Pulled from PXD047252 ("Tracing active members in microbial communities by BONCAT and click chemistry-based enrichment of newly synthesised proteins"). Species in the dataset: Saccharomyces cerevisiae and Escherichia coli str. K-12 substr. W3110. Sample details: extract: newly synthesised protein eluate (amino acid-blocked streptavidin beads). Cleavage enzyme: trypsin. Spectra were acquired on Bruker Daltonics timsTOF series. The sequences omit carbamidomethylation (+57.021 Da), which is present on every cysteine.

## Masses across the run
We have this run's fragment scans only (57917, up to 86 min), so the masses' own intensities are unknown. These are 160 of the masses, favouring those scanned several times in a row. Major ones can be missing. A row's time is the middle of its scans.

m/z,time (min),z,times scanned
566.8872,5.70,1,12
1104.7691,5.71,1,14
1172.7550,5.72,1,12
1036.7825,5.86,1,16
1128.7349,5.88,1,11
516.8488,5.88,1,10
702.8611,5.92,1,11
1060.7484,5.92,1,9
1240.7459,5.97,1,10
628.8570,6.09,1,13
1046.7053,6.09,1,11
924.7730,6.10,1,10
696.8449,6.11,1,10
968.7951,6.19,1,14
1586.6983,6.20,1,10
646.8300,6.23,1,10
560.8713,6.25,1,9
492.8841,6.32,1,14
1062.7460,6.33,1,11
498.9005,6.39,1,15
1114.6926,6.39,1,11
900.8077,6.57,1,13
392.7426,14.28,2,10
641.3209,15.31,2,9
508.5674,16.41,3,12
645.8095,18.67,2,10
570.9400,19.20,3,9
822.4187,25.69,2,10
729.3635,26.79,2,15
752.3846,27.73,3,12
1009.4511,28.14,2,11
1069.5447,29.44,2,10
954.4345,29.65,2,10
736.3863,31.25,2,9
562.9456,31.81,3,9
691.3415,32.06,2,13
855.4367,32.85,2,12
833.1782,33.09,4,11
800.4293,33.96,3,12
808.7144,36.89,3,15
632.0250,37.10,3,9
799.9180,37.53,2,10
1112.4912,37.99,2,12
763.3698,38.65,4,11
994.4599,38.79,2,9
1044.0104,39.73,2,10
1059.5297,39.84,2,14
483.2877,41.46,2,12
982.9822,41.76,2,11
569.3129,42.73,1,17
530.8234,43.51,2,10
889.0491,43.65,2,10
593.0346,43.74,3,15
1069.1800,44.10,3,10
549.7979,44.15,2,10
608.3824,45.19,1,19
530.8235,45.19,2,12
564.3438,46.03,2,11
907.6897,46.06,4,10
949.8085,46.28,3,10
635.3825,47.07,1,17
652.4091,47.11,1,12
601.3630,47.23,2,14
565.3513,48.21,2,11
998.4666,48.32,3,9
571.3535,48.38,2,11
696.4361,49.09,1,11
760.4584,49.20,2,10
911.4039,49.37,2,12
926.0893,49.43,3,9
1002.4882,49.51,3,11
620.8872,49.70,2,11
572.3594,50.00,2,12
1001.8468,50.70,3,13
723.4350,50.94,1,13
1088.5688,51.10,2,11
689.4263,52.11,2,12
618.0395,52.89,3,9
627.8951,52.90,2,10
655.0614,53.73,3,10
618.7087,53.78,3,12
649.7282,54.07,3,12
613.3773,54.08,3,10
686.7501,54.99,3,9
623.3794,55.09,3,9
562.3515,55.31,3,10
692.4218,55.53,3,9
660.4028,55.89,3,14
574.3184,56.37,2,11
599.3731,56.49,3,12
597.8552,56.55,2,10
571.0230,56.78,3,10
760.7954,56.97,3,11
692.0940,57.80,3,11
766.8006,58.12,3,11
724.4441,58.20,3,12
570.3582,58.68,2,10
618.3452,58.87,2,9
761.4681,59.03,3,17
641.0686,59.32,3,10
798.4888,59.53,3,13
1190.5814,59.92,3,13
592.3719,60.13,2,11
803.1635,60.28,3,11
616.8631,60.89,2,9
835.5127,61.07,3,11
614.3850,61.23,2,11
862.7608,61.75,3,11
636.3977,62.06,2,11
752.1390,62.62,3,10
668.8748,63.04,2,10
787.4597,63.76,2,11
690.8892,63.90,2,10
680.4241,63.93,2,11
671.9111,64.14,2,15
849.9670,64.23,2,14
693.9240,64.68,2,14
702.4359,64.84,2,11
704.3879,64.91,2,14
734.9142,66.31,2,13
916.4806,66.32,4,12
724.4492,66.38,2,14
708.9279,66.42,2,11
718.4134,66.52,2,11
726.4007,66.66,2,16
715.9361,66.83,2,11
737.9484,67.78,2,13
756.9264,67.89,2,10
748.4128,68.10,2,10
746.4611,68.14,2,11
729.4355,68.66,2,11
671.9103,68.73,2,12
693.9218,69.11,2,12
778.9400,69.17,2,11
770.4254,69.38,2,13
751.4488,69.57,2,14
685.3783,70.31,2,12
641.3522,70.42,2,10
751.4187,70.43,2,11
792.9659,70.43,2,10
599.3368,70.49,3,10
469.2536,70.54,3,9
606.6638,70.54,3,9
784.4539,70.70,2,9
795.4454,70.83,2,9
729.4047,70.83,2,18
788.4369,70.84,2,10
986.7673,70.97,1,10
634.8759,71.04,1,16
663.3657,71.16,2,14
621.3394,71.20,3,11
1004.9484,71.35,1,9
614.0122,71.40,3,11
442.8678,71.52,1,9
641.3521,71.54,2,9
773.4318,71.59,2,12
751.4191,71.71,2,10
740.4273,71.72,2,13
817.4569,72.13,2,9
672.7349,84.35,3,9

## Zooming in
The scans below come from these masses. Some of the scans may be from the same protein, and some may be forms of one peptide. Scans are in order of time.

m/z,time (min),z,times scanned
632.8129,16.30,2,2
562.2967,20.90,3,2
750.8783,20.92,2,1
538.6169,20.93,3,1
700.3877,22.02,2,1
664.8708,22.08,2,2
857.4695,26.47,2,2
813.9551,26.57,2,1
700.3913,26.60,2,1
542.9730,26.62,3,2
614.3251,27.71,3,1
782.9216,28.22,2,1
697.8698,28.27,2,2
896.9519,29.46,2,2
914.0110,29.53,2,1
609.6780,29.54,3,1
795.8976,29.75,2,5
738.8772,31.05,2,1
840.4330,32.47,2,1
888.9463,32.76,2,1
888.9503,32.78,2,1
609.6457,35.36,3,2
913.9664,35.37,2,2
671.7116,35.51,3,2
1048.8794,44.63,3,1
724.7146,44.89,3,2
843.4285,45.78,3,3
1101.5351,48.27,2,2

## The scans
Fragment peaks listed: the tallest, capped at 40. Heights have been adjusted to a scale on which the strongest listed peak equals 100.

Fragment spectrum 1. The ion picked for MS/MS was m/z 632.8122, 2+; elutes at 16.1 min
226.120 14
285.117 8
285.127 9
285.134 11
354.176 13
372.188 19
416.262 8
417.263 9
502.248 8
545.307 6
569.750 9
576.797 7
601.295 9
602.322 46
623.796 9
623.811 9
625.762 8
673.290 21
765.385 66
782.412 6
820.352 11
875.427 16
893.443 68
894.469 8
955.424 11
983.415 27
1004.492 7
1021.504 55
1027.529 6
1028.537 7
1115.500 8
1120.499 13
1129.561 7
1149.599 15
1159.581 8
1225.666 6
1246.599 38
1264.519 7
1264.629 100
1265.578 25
Peak assignments: y4 (416.262) | y5 +E (545.307) | y6 +G (602.322) | y7 +Y (765.385) | y8 +Q (893.443) | y9 +Q (1021.504) | y10 +K (1149.599) | b3 +DKQ (372.188) | y8-18 (875.427) | y9-17 (1004.492) | y9-18^2+ (502.248) | b2-18 (226.120) | b3-18 (354.176) | p-18^2+ (623.811) | p (1264.629)
Rank 1: DKQQYGEGLAR, probability 0.99

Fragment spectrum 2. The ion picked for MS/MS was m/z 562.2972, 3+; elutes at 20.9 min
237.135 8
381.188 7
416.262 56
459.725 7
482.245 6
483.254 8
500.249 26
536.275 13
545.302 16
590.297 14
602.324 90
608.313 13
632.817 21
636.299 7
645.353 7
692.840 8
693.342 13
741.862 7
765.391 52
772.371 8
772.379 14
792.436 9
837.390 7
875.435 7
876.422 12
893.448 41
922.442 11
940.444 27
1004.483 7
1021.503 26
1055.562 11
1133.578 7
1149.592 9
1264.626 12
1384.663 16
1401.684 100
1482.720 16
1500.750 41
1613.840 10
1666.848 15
Relative to scan 1, the neutral mass is about 420.26 Da heavier. Recurring here: scan 1's y4, y5, y6, y7, y8, y9 and y10. Moved by the same mass: scan 1's b3 to 792.436 (b7 here).
Peak assignments: y4 (416.262) | y5 +E (545.302) | y6 +G (602.324) | y7 +Y (765.391) | y8 +Q (893.448) | y9 +Q (1021.503) | y10 +K (1149.592) | y11 +D (1264.626) | y11^2+ (632.817) | y12 +H (1401.684) | y13 +V (1500.750) | y14 +I (1613.840) | b5 (536.275) | b7 +KQ (792.436) | y8-18 (875.435) | y8-17 (876.422) | y9-17 (1004.483) | y12-17 (1384.663) | y12-17^2+ (692.840) | internal-VH (237.135) | internal-HDK (381.188) | internal-DKQQ (500.249) | y12-17^2+ iso1 (693.342)
Rank 1: AIVHDKQQYGEGLAR, probability 0.99

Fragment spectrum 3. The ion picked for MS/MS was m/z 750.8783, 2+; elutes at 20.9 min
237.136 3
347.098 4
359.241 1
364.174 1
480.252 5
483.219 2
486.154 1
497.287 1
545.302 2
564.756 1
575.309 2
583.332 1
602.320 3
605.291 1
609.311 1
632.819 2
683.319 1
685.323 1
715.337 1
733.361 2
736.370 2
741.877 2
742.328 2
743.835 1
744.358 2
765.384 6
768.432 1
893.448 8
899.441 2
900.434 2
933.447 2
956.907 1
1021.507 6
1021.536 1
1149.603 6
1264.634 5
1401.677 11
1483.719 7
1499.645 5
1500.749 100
Relative to scan 2, this peptide measures about 184.13 Da lighter. Shared peaks include that scan's y6, y7, y8, y9, y10, y11, y11^2+ and y12.
Peak assignments: y3 +LAR (359.241) | y5 +EG (545.302) | y6 +G (602.320) | y7 +Y (765.384) | y8 +Q (893.448) | y9 +Q (1021.507) | y10 +K (1149.603) | y10^2+ (575.309) | y11 +D (1264.634) | y11^2+ (632.819) | y12 +H (1401.677) | b2 +VH (237.136) | b4 +DK (480.252) | b6 +QQ (736.370) | b7 +Y (899.441) | p-18^2+ (741.877) | p (1500.749)
Rank 1: VHDKQQYGEGLAR, probability 0.99

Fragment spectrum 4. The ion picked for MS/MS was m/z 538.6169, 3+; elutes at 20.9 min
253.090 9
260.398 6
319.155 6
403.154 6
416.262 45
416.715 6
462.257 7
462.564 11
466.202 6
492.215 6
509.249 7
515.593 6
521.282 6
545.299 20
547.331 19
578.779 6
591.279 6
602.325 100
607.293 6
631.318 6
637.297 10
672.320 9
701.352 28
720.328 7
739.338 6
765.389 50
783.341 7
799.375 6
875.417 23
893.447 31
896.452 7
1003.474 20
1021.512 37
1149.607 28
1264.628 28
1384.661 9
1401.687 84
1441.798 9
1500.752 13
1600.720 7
Relative to scan 2, this peptide measures about 71.04 Da lighter. Shared peaks include that scan's y6, y7, y8, y9, y10, y11, y12 and y13.
Peak assignments: y4 (416.262) | y5 +E (545.299) | y6 +G (602.325) | y7 +Y (765.389) | y8 +Q (893.447) | y9 +Q (1021.512) | y10 +K (1149.607) | y11 +D (1264.628) | y12 +H (1401.687) | y12^2+ (701.352) | y13 +V (1500.752) | y12-17 (1384.661) | b7-17^2+ (416.715) | b10-17^2+ (591.279) | internal-HDKQ (509.249)
Rank 1: IVHDKQQYGEGLAR, probability 0.99

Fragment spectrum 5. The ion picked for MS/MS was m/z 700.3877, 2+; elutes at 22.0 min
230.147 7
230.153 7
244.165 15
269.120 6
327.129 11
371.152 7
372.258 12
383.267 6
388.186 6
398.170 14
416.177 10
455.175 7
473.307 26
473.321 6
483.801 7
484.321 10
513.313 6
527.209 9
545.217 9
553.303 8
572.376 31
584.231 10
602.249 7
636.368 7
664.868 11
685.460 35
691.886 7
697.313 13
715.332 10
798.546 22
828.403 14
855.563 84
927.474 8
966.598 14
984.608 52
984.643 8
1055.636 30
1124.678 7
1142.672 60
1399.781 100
Peak assignments: y2 +PK (244.165) | y3 +K (372.258) | y4 +T (473.307) | y5 +V (572.376) | y6 +L (685.460) | y7 +L (798.546) | y8 +G (855.563) | y9 +E (984.608) | y10 +A (1055.636) | y11 +S (1142.672) | y12^2+ +E (636.368) | y13^2+ +G (664.868) | b5 (416.177) | b6 +E (545.217) | b7 +G (602.249) | b8 +L (715.332) | b9 +L (828.403) | b10 +V (927.474) | y9-18 (966.598) | y9-18^2+ (483.801) | y11-18 (1124.678) | b4-18 (327.129) | b5-18 (398.170) | b6-18 (527.209) | b7-18 (584.231) | b8-18 (697.313) | p-17^2+ (691.886) | p (1399.781) | internal-TK (230.147) | internal-GLLV (383.267)
Rank 1: AGESAEGLLVTKPK, probability 0.99

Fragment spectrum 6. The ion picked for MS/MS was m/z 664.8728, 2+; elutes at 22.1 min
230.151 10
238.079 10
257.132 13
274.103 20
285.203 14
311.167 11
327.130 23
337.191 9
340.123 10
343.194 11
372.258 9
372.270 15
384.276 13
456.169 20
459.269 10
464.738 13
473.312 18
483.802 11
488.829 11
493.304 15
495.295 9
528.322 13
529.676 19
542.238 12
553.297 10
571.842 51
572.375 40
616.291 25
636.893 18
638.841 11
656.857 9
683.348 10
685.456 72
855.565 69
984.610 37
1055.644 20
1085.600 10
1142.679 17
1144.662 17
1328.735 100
Compared with scan 5, the neutral mass is about 71.03 Da lighter. Shared peaks include that scan's y3, y4, y5, y6, y8, y9, y10 and y11.
Peak assignments: y3 +KPK (372.258) | y4 +T (473.312) | y5 +V (572.375) | y6 +L (685.456) | y8 +GL (855.565) | y9 +E (984.610) | y10 +A (1055.644) | y10^2+ (528.322) | y11 +S (1142.679) | y11^2+ (571.842) | b3 +GES (274.103) | b11 (1085.600) | y9-18^2+ (483.802) | b4-18 (327.130) | b5-18 (456.169) | p (1328.735) | internal-TK (230.151)
Rank 1: GESAEGLLVTKPK, probability 0.99

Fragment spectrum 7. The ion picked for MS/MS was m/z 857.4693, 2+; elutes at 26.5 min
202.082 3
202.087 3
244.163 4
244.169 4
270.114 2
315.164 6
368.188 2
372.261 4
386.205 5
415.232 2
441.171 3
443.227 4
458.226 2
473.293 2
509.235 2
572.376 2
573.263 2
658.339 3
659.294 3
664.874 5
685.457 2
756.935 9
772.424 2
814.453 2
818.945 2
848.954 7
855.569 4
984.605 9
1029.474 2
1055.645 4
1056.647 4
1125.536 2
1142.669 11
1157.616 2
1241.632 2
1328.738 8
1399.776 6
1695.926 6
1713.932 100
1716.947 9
Compared with scan 5, this peptide measures about 314.16 Da heavier. Shared peaks include that scan's y3, y5, y6, y8, y9, y10, y11 and y13^2+. Moved by the same mass: that scan's b8 to 1029.474 (b11 here), b10 to 1241.632 (b13 here).
Peak assignments: y2 +PK (244.163) | y3 +K (372.261) | y5 +VT (572.376) | y6 +L (685.457) | y8 +GL (855.569) | y9 +E (984.605) | y10 +A (1055.645) | y11 +S (1142.669) | y13 +GE (1328.738) | y13^2+ (664.874) | y14 +A (1399.776) | y15^2+ +I (756.935) | b2 +SN (202.082) | b3 +I (315.164) | b4 +A (386.205) | b5 +G (443.227) | b7 +ES (659.294) | b11 (1029.474) | b13 +LV (1241.632) | b4-18 (368.188) | b12-17 (1125.536) | a5 (415.232) | p-17^2+ (848.954) | p (1713.932) | y10 iso1 (1056.647)
Rank 1: SNIAGESAEGLLVTKPK, probability 0.99

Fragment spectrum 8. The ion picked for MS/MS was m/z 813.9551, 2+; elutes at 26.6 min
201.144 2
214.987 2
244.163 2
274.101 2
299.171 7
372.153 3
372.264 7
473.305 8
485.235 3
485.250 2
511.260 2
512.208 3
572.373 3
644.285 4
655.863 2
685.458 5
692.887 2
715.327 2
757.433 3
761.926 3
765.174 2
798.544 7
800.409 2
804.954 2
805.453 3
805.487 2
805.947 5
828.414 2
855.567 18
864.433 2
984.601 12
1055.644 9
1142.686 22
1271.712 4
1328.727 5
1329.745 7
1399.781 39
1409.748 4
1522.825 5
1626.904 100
Relative to scan 7, this peptide measures about 87.03 Da lighter. Shared peaks include scan 7's y5, y6, y8, y9, y10, y11, y13 and y14. Shifted by that mass: that scan's b4 to 299.171 (b3 here).
Peak assignments: y2 +PK (244.163) | y3 +K (372.264) | y4 +T (473.305) | y5 +V (572.373) | y6 +L (685.458) | y7 +L (798.544) | y8 +G (855.567) | y9 +E (984.601) | y10 +A (1055.644) | y11 +S (1142.686) | y12 +E (1271.712) | y13 +G (1328.727) | y14 +A (1399.781) | b3 +NIA (299.171) | b5 +GE (485.235) | y13-18^2+ (655.863) | p-18^2+ (804.954) | p-17^2+ (805.453) | p (1626.904) | internal-GES (274.101) | p-17^2+ iso1 (805.947)
Rank 1: NIAGESAEGLLVTKPK, probability 0.99

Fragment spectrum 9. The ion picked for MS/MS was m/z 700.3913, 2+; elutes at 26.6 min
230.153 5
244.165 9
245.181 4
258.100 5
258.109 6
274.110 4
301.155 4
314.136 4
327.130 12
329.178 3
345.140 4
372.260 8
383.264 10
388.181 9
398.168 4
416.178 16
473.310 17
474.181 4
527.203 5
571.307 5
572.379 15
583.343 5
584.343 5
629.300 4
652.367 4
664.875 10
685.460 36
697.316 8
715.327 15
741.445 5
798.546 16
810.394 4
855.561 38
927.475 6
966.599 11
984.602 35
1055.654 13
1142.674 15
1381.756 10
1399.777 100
The same precursor as scan 5, but 5 min later. Recurring here: scan 5's y5, y6, y7, y8, y9, y10, y11 and y13^2+.
Peak assignments: y2 +PK (244.165) | y3 +K (372.260) | y4 +T (473.310) | y5 +V (572.379) | y6 +L (685.460) | y7 +L (798.546) | y8 +G (855.561) | y9 +E (984.602) | y10 +A (1055.654) | y11 +S (1142.674) | y13^2+ +GE (664.875) | b3 +AGE (258.109) | b4 +S (345.140) | b5 +A (416.178) | b8 +EGL (715.327) | b10 +LV (927.475) | y9-18 (966.599) | b4-18 (327.130) | b5-18 (398.168) | b6-18 (527.203) | b8-18 (697.316) | b9-18 (810.394) | a5 (388.181) | p (1399.777) | internal-GLLV (383.264)
Rank 1: AGESAEGLLVTKPK, probability 0.99

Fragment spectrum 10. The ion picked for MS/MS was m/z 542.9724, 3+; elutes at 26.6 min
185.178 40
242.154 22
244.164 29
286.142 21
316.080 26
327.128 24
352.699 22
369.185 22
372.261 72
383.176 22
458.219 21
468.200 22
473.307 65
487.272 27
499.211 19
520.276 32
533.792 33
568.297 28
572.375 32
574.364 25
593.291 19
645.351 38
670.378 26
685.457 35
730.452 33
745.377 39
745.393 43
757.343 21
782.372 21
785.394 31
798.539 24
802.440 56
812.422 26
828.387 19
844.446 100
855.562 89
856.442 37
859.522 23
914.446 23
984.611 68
Same neutral mass as scan 8, in a different charge state and at about the same time. The peaks in common include that scan's y2, y3, y4, y5, y6, y7, y8 and y9.
Peak assignments: y2 +PK (244.164) | y3 +K (372.261) | y4 +T (473.307) | y5 +V (572.375) | y6 +L (685.457) | y7 +L (798.539) | y8 +G (855.562) | y9 +E (984.611)
Rank 1: NIAGESAEGLLVTKPK, probability 0.99

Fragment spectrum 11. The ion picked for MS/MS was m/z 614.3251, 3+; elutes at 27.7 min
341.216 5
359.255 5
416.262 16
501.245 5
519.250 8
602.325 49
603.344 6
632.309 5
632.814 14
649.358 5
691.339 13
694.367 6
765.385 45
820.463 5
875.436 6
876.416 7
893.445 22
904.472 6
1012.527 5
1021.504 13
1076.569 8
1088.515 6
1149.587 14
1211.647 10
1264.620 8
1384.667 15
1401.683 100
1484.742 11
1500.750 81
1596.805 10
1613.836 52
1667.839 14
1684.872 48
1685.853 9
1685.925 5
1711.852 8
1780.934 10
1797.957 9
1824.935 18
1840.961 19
Against scan 2, the neutral mass is about 156.08 Da heavier. Shared peaks include that scan's y8, y9, y10, y11, y11^2+, y12, y13 and y14.
Peak assignments: y4 (416.262) | y6 +GE (602.325) | y7 +Y (765.385) | y8 +Q (893.445) | y9 +Q (1021.504) | y10 +K (1149.587) | y11 +D (1264.620) | y11^2+ (632.814) | y12 +H (1401.683) | y13 +V (1500.750) | y14 +I (1613.836) | y15 +A (1684.872) | b3 +(carb)-IAI (341.216) | b7 (820.463) | y8-18 (875.436) | y8-17 (876.416) | y12-17 (1384.667) | y14-17 (1596.805) | y15-17 (1667.839) | p (1840.961)
Rank 1: (carb)-IAIVHDKQQYGEGLAR, probability 0.70

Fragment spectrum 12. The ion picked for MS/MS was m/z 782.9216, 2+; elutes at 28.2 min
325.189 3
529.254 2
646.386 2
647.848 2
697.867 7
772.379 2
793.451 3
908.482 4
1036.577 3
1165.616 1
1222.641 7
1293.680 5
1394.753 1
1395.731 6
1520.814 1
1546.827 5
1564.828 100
Peak assignments: y6 (646.386) | y7 +F (793.451) | y8 +D (908.482) | y9 +K (1036.577) | y10 +E (1165.616) | y11 +G (1222.641) | y12 +A (1293.680) | y13^2+ +T (697.867) | b6 (529.254) | b8 +KD (772.379) | b4-18 (325.189) | p (1564.828)
Rank 1: GITAGEKDFSTLVAR, probability 0.99

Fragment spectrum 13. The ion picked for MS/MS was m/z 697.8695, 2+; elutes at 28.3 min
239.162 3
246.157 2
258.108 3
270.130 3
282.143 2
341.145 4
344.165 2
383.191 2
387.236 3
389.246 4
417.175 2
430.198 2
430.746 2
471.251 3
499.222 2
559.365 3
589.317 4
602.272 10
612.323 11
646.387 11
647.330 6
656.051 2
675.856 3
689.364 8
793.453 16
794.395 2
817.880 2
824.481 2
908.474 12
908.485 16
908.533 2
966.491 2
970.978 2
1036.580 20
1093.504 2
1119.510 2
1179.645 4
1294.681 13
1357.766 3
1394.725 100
Against scan 12, this peptide measures about 170.10 Da lighter. The peaks in common include scan 12's y6, y7, y8 and y9. Shifted by that mass: that scan's b8 to 602.272 (b6 here).
Peak assignments: y2 +AR (246.157) | y5 +TLV (559.365) | y6 +S (646.387) | y7 +F (793.453) | y8 +D (908.485) | y9 +K (1036.580) | b6 (602.272) | b4-18 (341.145) | p-17^2+ (689.364) | p (1394.725) | internal-AGE (258.108)
Rank 1: TAGEKDFSTLVAR, probability 0.99

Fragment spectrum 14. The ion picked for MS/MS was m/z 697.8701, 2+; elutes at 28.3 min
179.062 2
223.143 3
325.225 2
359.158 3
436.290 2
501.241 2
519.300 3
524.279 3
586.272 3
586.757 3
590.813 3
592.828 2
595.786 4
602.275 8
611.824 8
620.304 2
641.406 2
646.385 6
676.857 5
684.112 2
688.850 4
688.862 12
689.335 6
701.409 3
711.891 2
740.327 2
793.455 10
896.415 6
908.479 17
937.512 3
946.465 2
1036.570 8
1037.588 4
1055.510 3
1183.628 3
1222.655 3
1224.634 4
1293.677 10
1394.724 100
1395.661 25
The same precursor as scan 13 and at about the same time. The peaks in common include that scan's b6, y6, y7, y8 and y9.
Peak assignments: y6 (646.385) | y7 +F (793.455) | y8 +D (908.479) | y9 +K (1036.570) | y11 +GE (1222.655) | y11^2+ (611.824) | y12 +A (1293.677) | b4 (359.158) | b6 +KD (602.275) | p-18^2+ (688.862) | p (1394.724)
Rank 1: TAGEKDFSTLVAR, probability 0.99

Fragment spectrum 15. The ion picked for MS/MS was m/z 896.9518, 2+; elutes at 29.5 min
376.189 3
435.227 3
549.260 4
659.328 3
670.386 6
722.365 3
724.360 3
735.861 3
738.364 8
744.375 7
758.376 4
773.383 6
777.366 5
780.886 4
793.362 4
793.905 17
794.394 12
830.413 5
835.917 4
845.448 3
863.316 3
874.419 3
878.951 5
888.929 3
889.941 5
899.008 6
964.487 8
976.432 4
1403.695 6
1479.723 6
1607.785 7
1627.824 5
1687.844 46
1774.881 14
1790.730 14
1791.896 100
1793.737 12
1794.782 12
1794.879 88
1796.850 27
Peak assignments: y10 (976.432) | b7 (670.386) | b9 +FM(ox) (964.487) | b14 (1403.695) | b17 +ANV (1687.844) | b17-17^2+ (835.917)
Rank 1: AAGLKTQFM(ox)GPEGVANVS, probability 0.80

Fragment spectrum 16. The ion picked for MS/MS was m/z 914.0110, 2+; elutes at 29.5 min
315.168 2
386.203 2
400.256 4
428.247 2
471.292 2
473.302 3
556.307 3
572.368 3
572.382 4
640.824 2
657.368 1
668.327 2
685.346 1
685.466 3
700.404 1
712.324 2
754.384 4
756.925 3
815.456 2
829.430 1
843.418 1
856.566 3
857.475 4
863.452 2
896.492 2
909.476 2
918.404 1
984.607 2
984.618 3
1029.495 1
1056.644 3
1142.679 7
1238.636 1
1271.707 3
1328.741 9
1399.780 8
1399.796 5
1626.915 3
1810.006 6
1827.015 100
Against scan 7, the neutral mass is about 113.08 Da heavier. Shared peaks include that scan's y5, y6, y9, y11, y13, y14 and y15^2+. Shifted by that mass: scan 7's b2 to 315.168 (b3 here), b3 to 428.247 (b4 here), b5 to 556.307 (b6 here).
Peak assignments: y4 (473.302) | y5 +V (572.382) | y6 +L (685.466) | y9 +EGL (984.607) | y11 +SA (1142.679) | y12 +E (1271.707) | y13 +G (1328.741) | y14 +A (1399.780) | y14^2+ (700.404) | y15^2+ +I (756.925) | y16 +N (1626.915) | y17^2+ +S (857.475) | b3 +LSN (315.168) | b4 +I (428.247) | b6 +AG (556.307) | b7 +E (685.346) | b9 +SA (843.418) | b11 +EG (1029.495) | b7-17 (668.327) | b8-18 (754.384) | b13-17 (1238.636) | a4 (400.256) | p (1827.015) | internal-SNIA (386.203)
Rank 1: LSNIAGESAEGLLVTKPK, probability 0.99

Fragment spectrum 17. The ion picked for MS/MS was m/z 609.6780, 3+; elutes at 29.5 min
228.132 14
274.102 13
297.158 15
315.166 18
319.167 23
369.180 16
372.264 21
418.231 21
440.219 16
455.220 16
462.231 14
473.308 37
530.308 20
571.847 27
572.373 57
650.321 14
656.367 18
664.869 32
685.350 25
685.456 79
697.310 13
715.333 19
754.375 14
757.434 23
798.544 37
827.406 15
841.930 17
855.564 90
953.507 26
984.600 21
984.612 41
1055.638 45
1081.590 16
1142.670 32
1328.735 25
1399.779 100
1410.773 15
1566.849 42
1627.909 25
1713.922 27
The same neutral mass as scan 16, at another charge and at about the same time. Shared peaks include that scan's b7, y4, y5, y6, y9, y11, y13 and y14.
Peak assignments: y3 +KPK (372.264) | y4 +T (473.308) | y5 +V (572.373) | y6 +L (685.456) | y7 +L (798.544) | y8 +G (855.564) | y9 +E (984.612) | y10 +A (1055.638) | y11 +S (1142.670) | y11^2+ (571.847) | y13 +GE (1328.735) | y13^2+ (664.869) | y14 +A (1399.779) | y17 +SNI (1713.922) | b3 +LSN (315.166) | b7 (685.350) | y13-17^2+ (656.367) | b3-18 (297.158) | b8-18 (754.375) | b16-17 (1566.849) | internal-NI (228.132) | internal-GES (274.102)
Rank 1: LSNIAGESAEGLLVTKPK, probability 0.99

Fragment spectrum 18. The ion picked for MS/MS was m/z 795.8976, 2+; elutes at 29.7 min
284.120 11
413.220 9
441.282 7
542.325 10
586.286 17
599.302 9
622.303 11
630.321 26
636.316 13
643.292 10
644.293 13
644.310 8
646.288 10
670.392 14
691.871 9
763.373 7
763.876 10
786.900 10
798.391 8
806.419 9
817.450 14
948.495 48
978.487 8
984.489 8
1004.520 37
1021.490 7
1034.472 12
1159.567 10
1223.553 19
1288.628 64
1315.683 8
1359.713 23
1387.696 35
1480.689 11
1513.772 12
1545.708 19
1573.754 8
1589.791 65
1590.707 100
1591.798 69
Peak assignments: y6 (586.286) | y7 +G (643.292) | b5 (441.282) | b6 +T (542.325) | b7 +Q (670.392) | b8 +F (817.450) | b9 +M (948.495) | b13 (1288.628) | b14 +V (1387.696) | b13-17^2+ (636.316) | p-18^2+ (786.900)
Rank 1: AAGLKTQFMGPEGVAN, probability 0.99

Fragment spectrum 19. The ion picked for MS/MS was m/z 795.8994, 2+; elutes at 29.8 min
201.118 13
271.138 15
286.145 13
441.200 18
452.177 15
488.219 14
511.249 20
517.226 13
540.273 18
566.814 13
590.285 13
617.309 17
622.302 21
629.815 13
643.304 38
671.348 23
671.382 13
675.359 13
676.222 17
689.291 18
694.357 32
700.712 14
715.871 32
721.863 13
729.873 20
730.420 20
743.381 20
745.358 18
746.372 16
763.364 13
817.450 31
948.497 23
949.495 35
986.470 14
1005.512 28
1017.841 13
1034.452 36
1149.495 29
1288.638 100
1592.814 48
Same precursor as scan 18 and at about the same time. Shared peaks include that scan's b8, b9, b13 and y7.
Peak assignments: y7 (643.304) | b8 (817.450) | b9 +M (948.497) | b10 +G (1005.512) | b13 +PEG (1288.638) | b14^2+ +V (694.357) | b15^2+ +A (729.873) | y3-17 (286.145) | y14-18^2+ (715.871)
Rank 1: AAGLKTQFMGPEGVAN, probability 0.80

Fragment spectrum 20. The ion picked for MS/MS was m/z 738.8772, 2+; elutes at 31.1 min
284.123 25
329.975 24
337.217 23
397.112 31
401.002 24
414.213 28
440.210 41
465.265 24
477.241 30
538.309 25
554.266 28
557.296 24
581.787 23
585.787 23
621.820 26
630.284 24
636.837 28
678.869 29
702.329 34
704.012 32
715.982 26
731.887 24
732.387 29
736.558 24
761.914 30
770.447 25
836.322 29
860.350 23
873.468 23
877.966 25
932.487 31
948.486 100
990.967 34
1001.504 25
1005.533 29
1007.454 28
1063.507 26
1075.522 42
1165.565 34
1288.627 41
Peak assignments: b9 (948.486) | b10 +G (1005.533) | b13 +PEG (1288.627)
Rank 1: AAGLKTQFMGPEGVA, probability 0.45

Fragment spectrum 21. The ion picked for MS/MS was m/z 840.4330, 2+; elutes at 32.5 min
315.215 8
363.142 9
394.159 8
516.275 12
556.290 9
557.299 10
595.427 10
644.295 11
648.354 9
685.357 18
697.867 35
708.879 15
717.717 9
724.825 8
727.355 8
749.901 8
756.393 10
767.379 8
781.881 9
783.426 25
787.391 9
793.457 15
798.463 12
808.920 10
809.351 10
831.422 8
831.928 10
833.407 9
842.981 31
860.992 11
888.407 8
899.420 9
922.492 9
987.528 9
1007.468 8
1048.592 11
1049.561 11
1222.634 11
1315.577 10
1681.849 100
Relative to scan 12, the neutral mass is about 115.02 Da heavier. The peaks in common include that scan's y7, y11 and y13^2+.
Peak assignments: y7 (793.457) | y11 (1222.634) | y13^2+ +TA (697.867) | b7 (644.295) | p-18^2+ (831.422) | p-17^2+ (831.928)
Rank 1: DGITAGEKDFSTLVAR, probability 0.80

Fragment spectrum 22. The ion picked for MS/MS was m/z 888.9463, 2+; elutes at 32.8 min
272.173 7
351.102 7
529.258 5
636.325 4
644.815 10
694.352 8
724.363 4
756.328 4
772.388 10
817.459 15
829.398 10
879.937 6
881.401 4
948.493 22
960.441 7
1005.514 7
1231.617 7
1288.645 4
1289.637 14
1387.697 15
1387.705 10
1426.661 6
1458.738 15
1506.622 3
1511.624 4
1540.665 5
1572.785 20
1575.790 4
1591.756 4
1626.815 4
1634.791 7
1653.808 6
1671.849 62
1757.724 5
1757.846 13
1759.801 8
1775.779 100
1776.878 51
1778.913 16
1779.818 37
Compared with scan 18, this peptide measures about 186.10 Da heavier. Shared peaks include that scan's b8, b9, b13 and b14. Moved by the same mass: scan 18's y6 to 772.388 (y8 here), y7 to 829.398 (y9 here).
Peak assignments: y8 (772.388) | y9 +G (829.398) | y10 +M (960.441) | y16 (1634.791) | b8 (817.459) | b9 +M (948.493) | b10 +G (1005.514) | b12 +PE (1231.617) | b13 +G (1288.645) | b13^2+ (644.815) | b14 +V (1387.705) | b14^2+ (694.352) | b15 +A (1458.738) | b16 +N (1572.785) | b17 +V (1671.849) | y6-17 (529.258) | p-18^2+ (879.937)
Rank 1: AAGLKTQFMGPEGVANVS, probability 0.99

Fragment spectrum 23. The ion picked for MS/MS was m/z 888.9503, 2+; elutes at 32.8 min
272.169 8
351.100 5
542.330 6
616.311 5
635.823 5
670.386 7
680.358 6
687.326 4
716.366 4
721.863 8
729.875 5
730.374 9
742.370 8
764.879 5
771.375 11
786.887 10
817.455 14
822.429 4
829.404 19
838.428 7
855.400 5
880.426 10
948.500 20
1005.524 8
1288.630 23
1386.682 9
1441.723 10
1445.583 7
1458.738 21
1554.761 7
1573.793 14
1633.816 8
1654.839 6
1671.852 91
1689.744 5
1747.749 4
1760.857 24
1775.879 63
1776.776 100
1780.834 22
The same precursor as scan 22 and at about the same time. Shared peaks include that scan's b8, b9, b10, b13, b15, b17 and y9.
Peak assignments: y9 (829.404) | b6 (542.330) | b7 +Q (670.386) | b8 +F (817.455) | b9 +M (948.500) | b10 +G (1005.524) | b12^2+ +PE (616.311) | b13 +G (1288.630) | b15 +VA (1458.738) | b15^2+ (729.875) | b16^2+ +N (786.887) | b17 +V (1671.852) | b13-18^2+ (635.823) | b15-17 (1441.723) | b16-18 (1554.761) | b17-17 (1654.839) | p-17^2+ (880.426)
Rank 1: AAGLKTQFMGPEGVANVS, probability 0.99

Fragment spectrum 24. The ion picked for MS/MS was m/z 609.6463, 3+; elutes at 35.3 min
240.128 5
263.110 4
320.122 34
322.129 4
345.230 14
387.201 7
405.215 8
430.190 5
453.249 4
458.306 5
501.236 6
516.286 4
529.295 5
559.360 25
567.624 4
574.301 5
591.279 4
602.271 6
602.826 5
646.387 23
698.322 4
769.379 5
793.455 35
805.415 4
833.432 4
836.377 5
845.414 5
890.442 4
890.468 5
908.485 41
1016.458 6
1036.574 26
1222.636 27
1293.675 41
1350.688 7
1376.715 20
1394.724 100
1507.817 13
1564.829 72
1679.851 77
Against scan 12, the neutral mass is about 262.09 Da heavier. The peaks in common include scan 12's y6, y7, y8, y9, y11 and y12.
Peak assignments: y3 +VAR (345.230) | y4 +L (458.306) | y5 +T (559.360) | y6 +S (646.387) | y7 +F (793.455) | y8 +D (908.485) | y9 +K (1036.574) | y11 +GE (1222.636) | y12 +A (1293.675) | y13 +T (1394.724) | y14 +I (1507.817) | y15 +G (1564.829) | y16 +D (1679.851) | b3 +FDG (320.122) | b11^2+ (591.279) | y8-18 (890.468) | y10-18^2+ (574.301) | y11-18^2+ (602.826) | y13-18 (1376.715) | b10-18 (1016.458) | internal-GEKD (430.190)
Rank 1: FDGITAGEKDFSTLVAR, probability 0.99

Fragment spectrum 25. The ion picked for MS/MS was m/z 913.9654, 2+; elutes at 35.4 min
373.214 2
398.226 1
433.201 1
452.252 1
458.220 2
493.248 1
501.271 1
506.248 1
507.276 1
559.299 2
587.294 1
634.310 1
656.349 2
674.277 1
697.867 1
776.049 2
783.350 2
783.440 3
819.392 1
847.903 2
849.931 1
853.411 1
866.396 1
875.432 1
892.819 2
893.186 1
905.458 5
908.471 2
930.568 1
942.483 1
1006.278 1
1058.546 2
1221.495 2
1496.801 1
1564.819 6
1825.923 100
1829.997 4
Peak assignments: y8 (908.471) | y13^2+ (697.867) | y15 +GI (1564.819) | b4 (433.201) | p-17^2+ (905.458)
Rank 1: FDGITAGEKDFSTLVAR, probability 0.50

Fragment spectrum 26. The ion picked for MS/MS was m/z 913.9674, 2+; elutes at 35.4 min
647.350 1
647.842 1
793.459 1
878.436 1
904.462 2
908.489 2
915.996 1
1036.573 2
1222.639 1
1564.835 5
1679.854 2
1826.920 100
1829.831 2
The same neutral mass as scan 24, in a different charge state and at about the same time. The peaks in common include that scan's y7, y8, y9, y11, y15 and y16.
Peak assignments: y7 (793.459) | y8 +D (908.489) | y9 +K (1036.573) | y11 +GE (1222.639) | y12^2+ +A (647.350) | y15 +GIT (1564.835) | y16 +D (1679.854) | p (1826.920)
Rank 1: FDGITAGEKDFSTLVAR, probability 0.90

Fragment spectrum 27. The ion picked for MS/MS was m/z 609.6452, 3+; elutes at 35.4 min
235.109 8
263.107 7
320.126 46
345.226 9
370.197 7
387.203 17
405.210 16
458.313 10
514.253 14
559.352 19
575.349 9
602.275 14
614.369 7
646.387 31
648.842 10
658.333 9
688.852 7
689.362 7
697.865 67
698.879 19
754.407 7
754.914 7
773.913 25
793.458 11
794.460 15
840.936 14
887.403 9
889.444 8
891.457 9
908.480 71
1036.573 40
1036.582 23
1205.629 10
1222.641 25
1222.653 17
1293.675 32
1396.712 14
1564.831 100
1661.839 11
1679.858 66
Same precursor as scan 24 and at about the same time. The peaks in common include that scan's y6, y7, y8, y9, y11, y12, y15 and y16.
Peak assignments: y3 +VAR (345.226) | y4 +L (458.313) | y5 +T (559.352) | y6 +S (646.387) | y7 +F (793.458) | y8 +D (908.480) | y9 +K (1036.582) | y11 +GE (1222.641) | y12 +A (1293.675) | y13^2+ +T (697.865) | y14^2+ +I (754.407) | y15 +G (1564.831) | y16 +D (1679.858) | b2 +FD (263.107) | b3 +G (320.126) | y8-17 (891.457) | y11-17 (1205.629) | y13-18^2+ (688.852) | y13-17^2+ (689.362) | y15-18^2+ (773.913) | y16-18 (1661.839) | a2 (235.109) | y14^2+ iso1 (754.914)
Rank 1: FDGITAGEKDFSTLVAR, probability 0.99

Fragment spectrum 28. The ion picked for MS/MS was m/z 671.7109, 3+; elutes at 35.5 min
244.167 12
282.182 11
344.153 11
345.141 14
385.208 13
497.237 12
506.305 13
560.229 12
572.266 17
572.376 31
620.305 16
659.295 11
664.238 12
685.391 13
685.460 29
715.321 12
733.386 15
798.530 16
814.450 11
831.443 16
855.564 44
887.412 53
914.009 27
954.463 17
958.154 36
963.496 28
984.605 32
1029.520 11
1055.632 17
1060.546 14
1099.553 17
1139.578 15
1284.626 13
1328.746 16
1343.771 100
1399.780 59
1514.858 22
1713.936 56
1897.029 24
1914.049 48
Against scan 17, the neutral mass is about 186.10 Da heavier. Recurring here: that scan's y5, y6, y8, y9, y10, y13, y14 and y17.
Peak assignments: y2 +PK (244.167) | y5 +VTK (572.376) | y6 +L (685.460) | y8 +GL (855.564) | y9 +E (984.605) | y10 +A (1055.632) | y13 +GES (1328.746) | y14 +A (1399.780) | y17 +SNI (1713.936) | y18^2+ +L (914.009) | y19 +S (1914.049) | b7 (685.391) | b11 (1029.520) | y19-17 (1897.029) | b3-18 (282.182) | internal-AGES (345.141)
Rank 1: VSLSNIAGESAEGLLVTKPK, probability 0.99

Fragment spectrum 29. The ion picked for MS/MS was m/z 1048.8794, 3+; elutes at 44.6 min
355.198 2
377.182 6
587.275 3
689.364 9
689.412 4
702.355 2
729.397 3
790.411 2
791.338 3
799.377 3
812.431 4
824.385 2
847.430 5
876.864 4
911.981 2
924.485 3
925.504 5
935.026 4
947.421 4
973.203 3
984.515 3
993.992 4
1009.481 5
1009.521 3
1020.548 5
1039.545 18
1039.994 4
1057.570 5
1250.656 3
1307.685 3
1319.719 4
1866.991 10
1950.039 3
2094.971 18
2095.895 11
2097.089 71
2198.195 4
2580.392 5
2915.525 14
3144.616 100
Peak assignments: y22 (2198.195) | y26 (2580.392) | y29 +FMG (2915.525) | b3 +TQF (377.182) | b7 (791.338) | b9 +GV (947.421) | p (3144.616)
Rank 1: TQFMGPEGVANVSLSNIAGESAEGLLVTKPK, probability 0.60

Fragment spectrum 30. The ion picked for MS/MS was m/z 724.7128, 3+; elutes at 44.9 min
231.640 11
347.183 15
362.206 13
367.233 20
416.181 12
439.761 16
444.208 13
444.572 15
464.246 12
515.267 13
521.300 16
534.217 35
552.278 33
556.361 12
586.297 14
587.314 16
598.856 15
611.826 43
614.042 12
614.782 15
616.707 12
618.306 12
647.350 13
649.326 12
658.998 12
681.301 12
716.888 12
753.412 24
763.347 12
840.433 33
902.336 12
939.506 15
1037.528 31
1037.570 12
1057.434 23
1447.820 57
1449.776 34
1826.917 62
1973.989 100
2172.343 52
Peak assignments: y11^2+ (611.826) | y12^2+ +A (647.350) | y16^2+ (840.433) | y17 +F (1826.917) | y18 +F (1973.989)
Rank 1: VVFFDGITAGEKDFSTLVAR, probability 0.55

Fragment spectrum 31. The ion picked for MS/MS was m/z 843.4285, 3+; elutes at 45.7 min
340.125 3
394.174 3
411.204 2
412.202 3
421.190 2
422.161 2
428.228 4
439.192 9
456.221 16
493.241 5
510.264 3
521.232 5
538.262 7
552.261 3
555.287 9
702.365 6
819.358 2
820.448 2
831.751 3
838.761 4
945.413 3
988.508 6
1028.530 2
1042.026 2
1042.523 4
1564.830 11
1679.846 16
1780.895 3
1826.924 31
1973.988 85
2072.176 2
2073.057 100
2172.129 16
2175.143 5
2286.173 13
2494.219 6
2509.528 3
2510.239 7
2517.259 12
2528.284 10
Peak assignments: y15 (1564.830) | y16 +D (1679.846) | y17 +F (1826.924) | y18 +F (1973.988) | y19 +V (2073.057) | y20 +V (2172.129) | y21 +N (2286.173) | b5 (456.221) | b6 +V (555.287) | y19-17^2+ (1028.530) | b4-17 (340.125) | b5-17 (439.192) | b6-17 (538.262) | a5 (428.228) | p (2528.284)
Rank 1: GNANVVFFDGITAGEKDFSTLVAR, probability 0.90

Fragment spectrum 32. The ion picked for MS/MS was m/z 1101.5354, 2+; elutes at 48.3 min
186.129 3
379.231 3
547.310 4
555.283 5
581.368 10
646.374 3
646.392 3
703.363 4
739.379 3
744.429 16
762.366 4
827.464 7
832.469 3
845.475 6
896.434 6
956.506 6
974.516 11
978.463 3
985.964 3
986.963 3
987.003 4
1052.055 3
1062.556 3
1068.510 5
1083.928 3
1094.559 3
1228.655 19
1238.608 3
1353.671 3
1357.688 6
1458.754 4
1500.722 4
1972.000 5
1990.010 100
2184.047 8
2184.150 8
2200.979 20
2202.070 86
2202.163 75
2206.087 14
Against scan 31, the neutral mass is about 326.21 Da lighter. Shared peaks include scan 31's b6. Shifted by that mass: scan 31's y15 to 1238.608 (y12 here), y17 to 1500.722 (y14 here).
Peak assignments: y8 (896.434) | y10 +TA (1068.510) | y12 +GI (1238.608) | y13 +D (1353.671) | y14 +F (1500.722) | b6 (555.283) | p (2202.070)
Rank 1: GNANVVFFDGITAGEKDFSTL, probability 0.85

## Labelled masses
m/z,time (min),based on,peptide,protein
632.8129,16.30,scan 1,DKQQYGEGLAR,livJ (or a close relative)
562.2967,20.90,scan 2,AIVHDKQQYGEGLAR,livJ
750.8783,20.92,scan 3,VHDKQQYGEGLAR,livJ
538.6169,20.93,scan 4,IVHDKQQYGEGLAR,livJ
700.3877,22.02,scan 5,AGESAEGLLVTKPK,livJ
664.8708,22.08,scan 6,GESAEGLLVTKPK,livJ
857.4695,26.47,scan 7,SNIAGESAEGLLVTKPK,livJ
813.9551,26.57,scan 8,NIAGESAEGLLVTKPK,livJ
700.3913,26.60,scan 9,AGESAEGLLVTKPK,livJ
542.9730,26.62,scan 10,NIAGESAEGLLVTKPK,livJ
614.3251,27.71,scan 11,(carb)-IAIVHDKQQYGEGLAR (uncertain),"livJ, if the peptide is right"
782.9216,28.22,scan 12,GITAGEKDFSTLVAR,livJ
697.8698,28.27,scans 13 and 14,TAGEKDFSTLVAR,livJ
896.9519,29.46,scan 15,AAGLKTQFM(ox)GPEGVANVS (uncertain),"livJ, if the peptide is right"
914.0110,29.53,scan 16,LSNIAGESAEGLLVTKPK,livJ
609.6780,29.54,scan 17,LSNIAGESAEGLLVTKPK,livJ
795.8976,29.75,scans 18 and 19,AAGLKTQFMGPEGVAN,livJ
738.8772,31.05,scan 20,AAGLKTQFMGPEGVA (only a guess),"livJ, if the peptide is right"
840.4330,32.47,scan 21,DGITAGEKDFSTLVAR (uncertain),"livJ, if the peptide is right"
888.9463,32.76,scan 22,AAGLKTQFMGPEGVANVS,livJ
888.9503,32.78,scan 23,AAGLKTQFMGPEGVANVS,livJ
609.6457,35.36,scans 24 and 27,FDGITAGEKDFSTLVAR,livJ
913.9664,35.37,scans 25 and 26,FDGITAGEKDFSTLVAR,livJ
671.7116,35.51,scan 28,VSLSNIAGESAEGLLVTKPK,livJ
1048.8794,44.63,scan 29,TQFMGPEGVANVSLSNIAGESAEGLLVTKPK (uncertain),"livJ, if the peptide is right"
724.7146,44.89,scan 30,VVFFDGITAGEKDFSTLVAR (uncertain),"livJ, if the peptide is right"
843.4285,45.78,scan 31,GNANVVFFDGITAGEKDFSTLVAR,livJ
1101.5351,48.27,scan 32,GNANVVFFDGITAGEKDFSTL,livJ

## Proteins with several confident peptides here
- Scans 1, 2, 3, 4, 5, 6, 7, 8, 9, 10, 12, 13, 14, 16, 17, 18, 22, 23, 24, 26, 27, 28, 31 and 32: 17 peptides of Leu/Ile/Val-binding protein (livJ, P0AD98). These scans cover residues 165-179, 188-211 and 238-273 of its 367 residues. 1 of the peptides could also come from a close relative. Scans 11, 15, 19, 20, 21, 25, 29 and 30 may belong here too.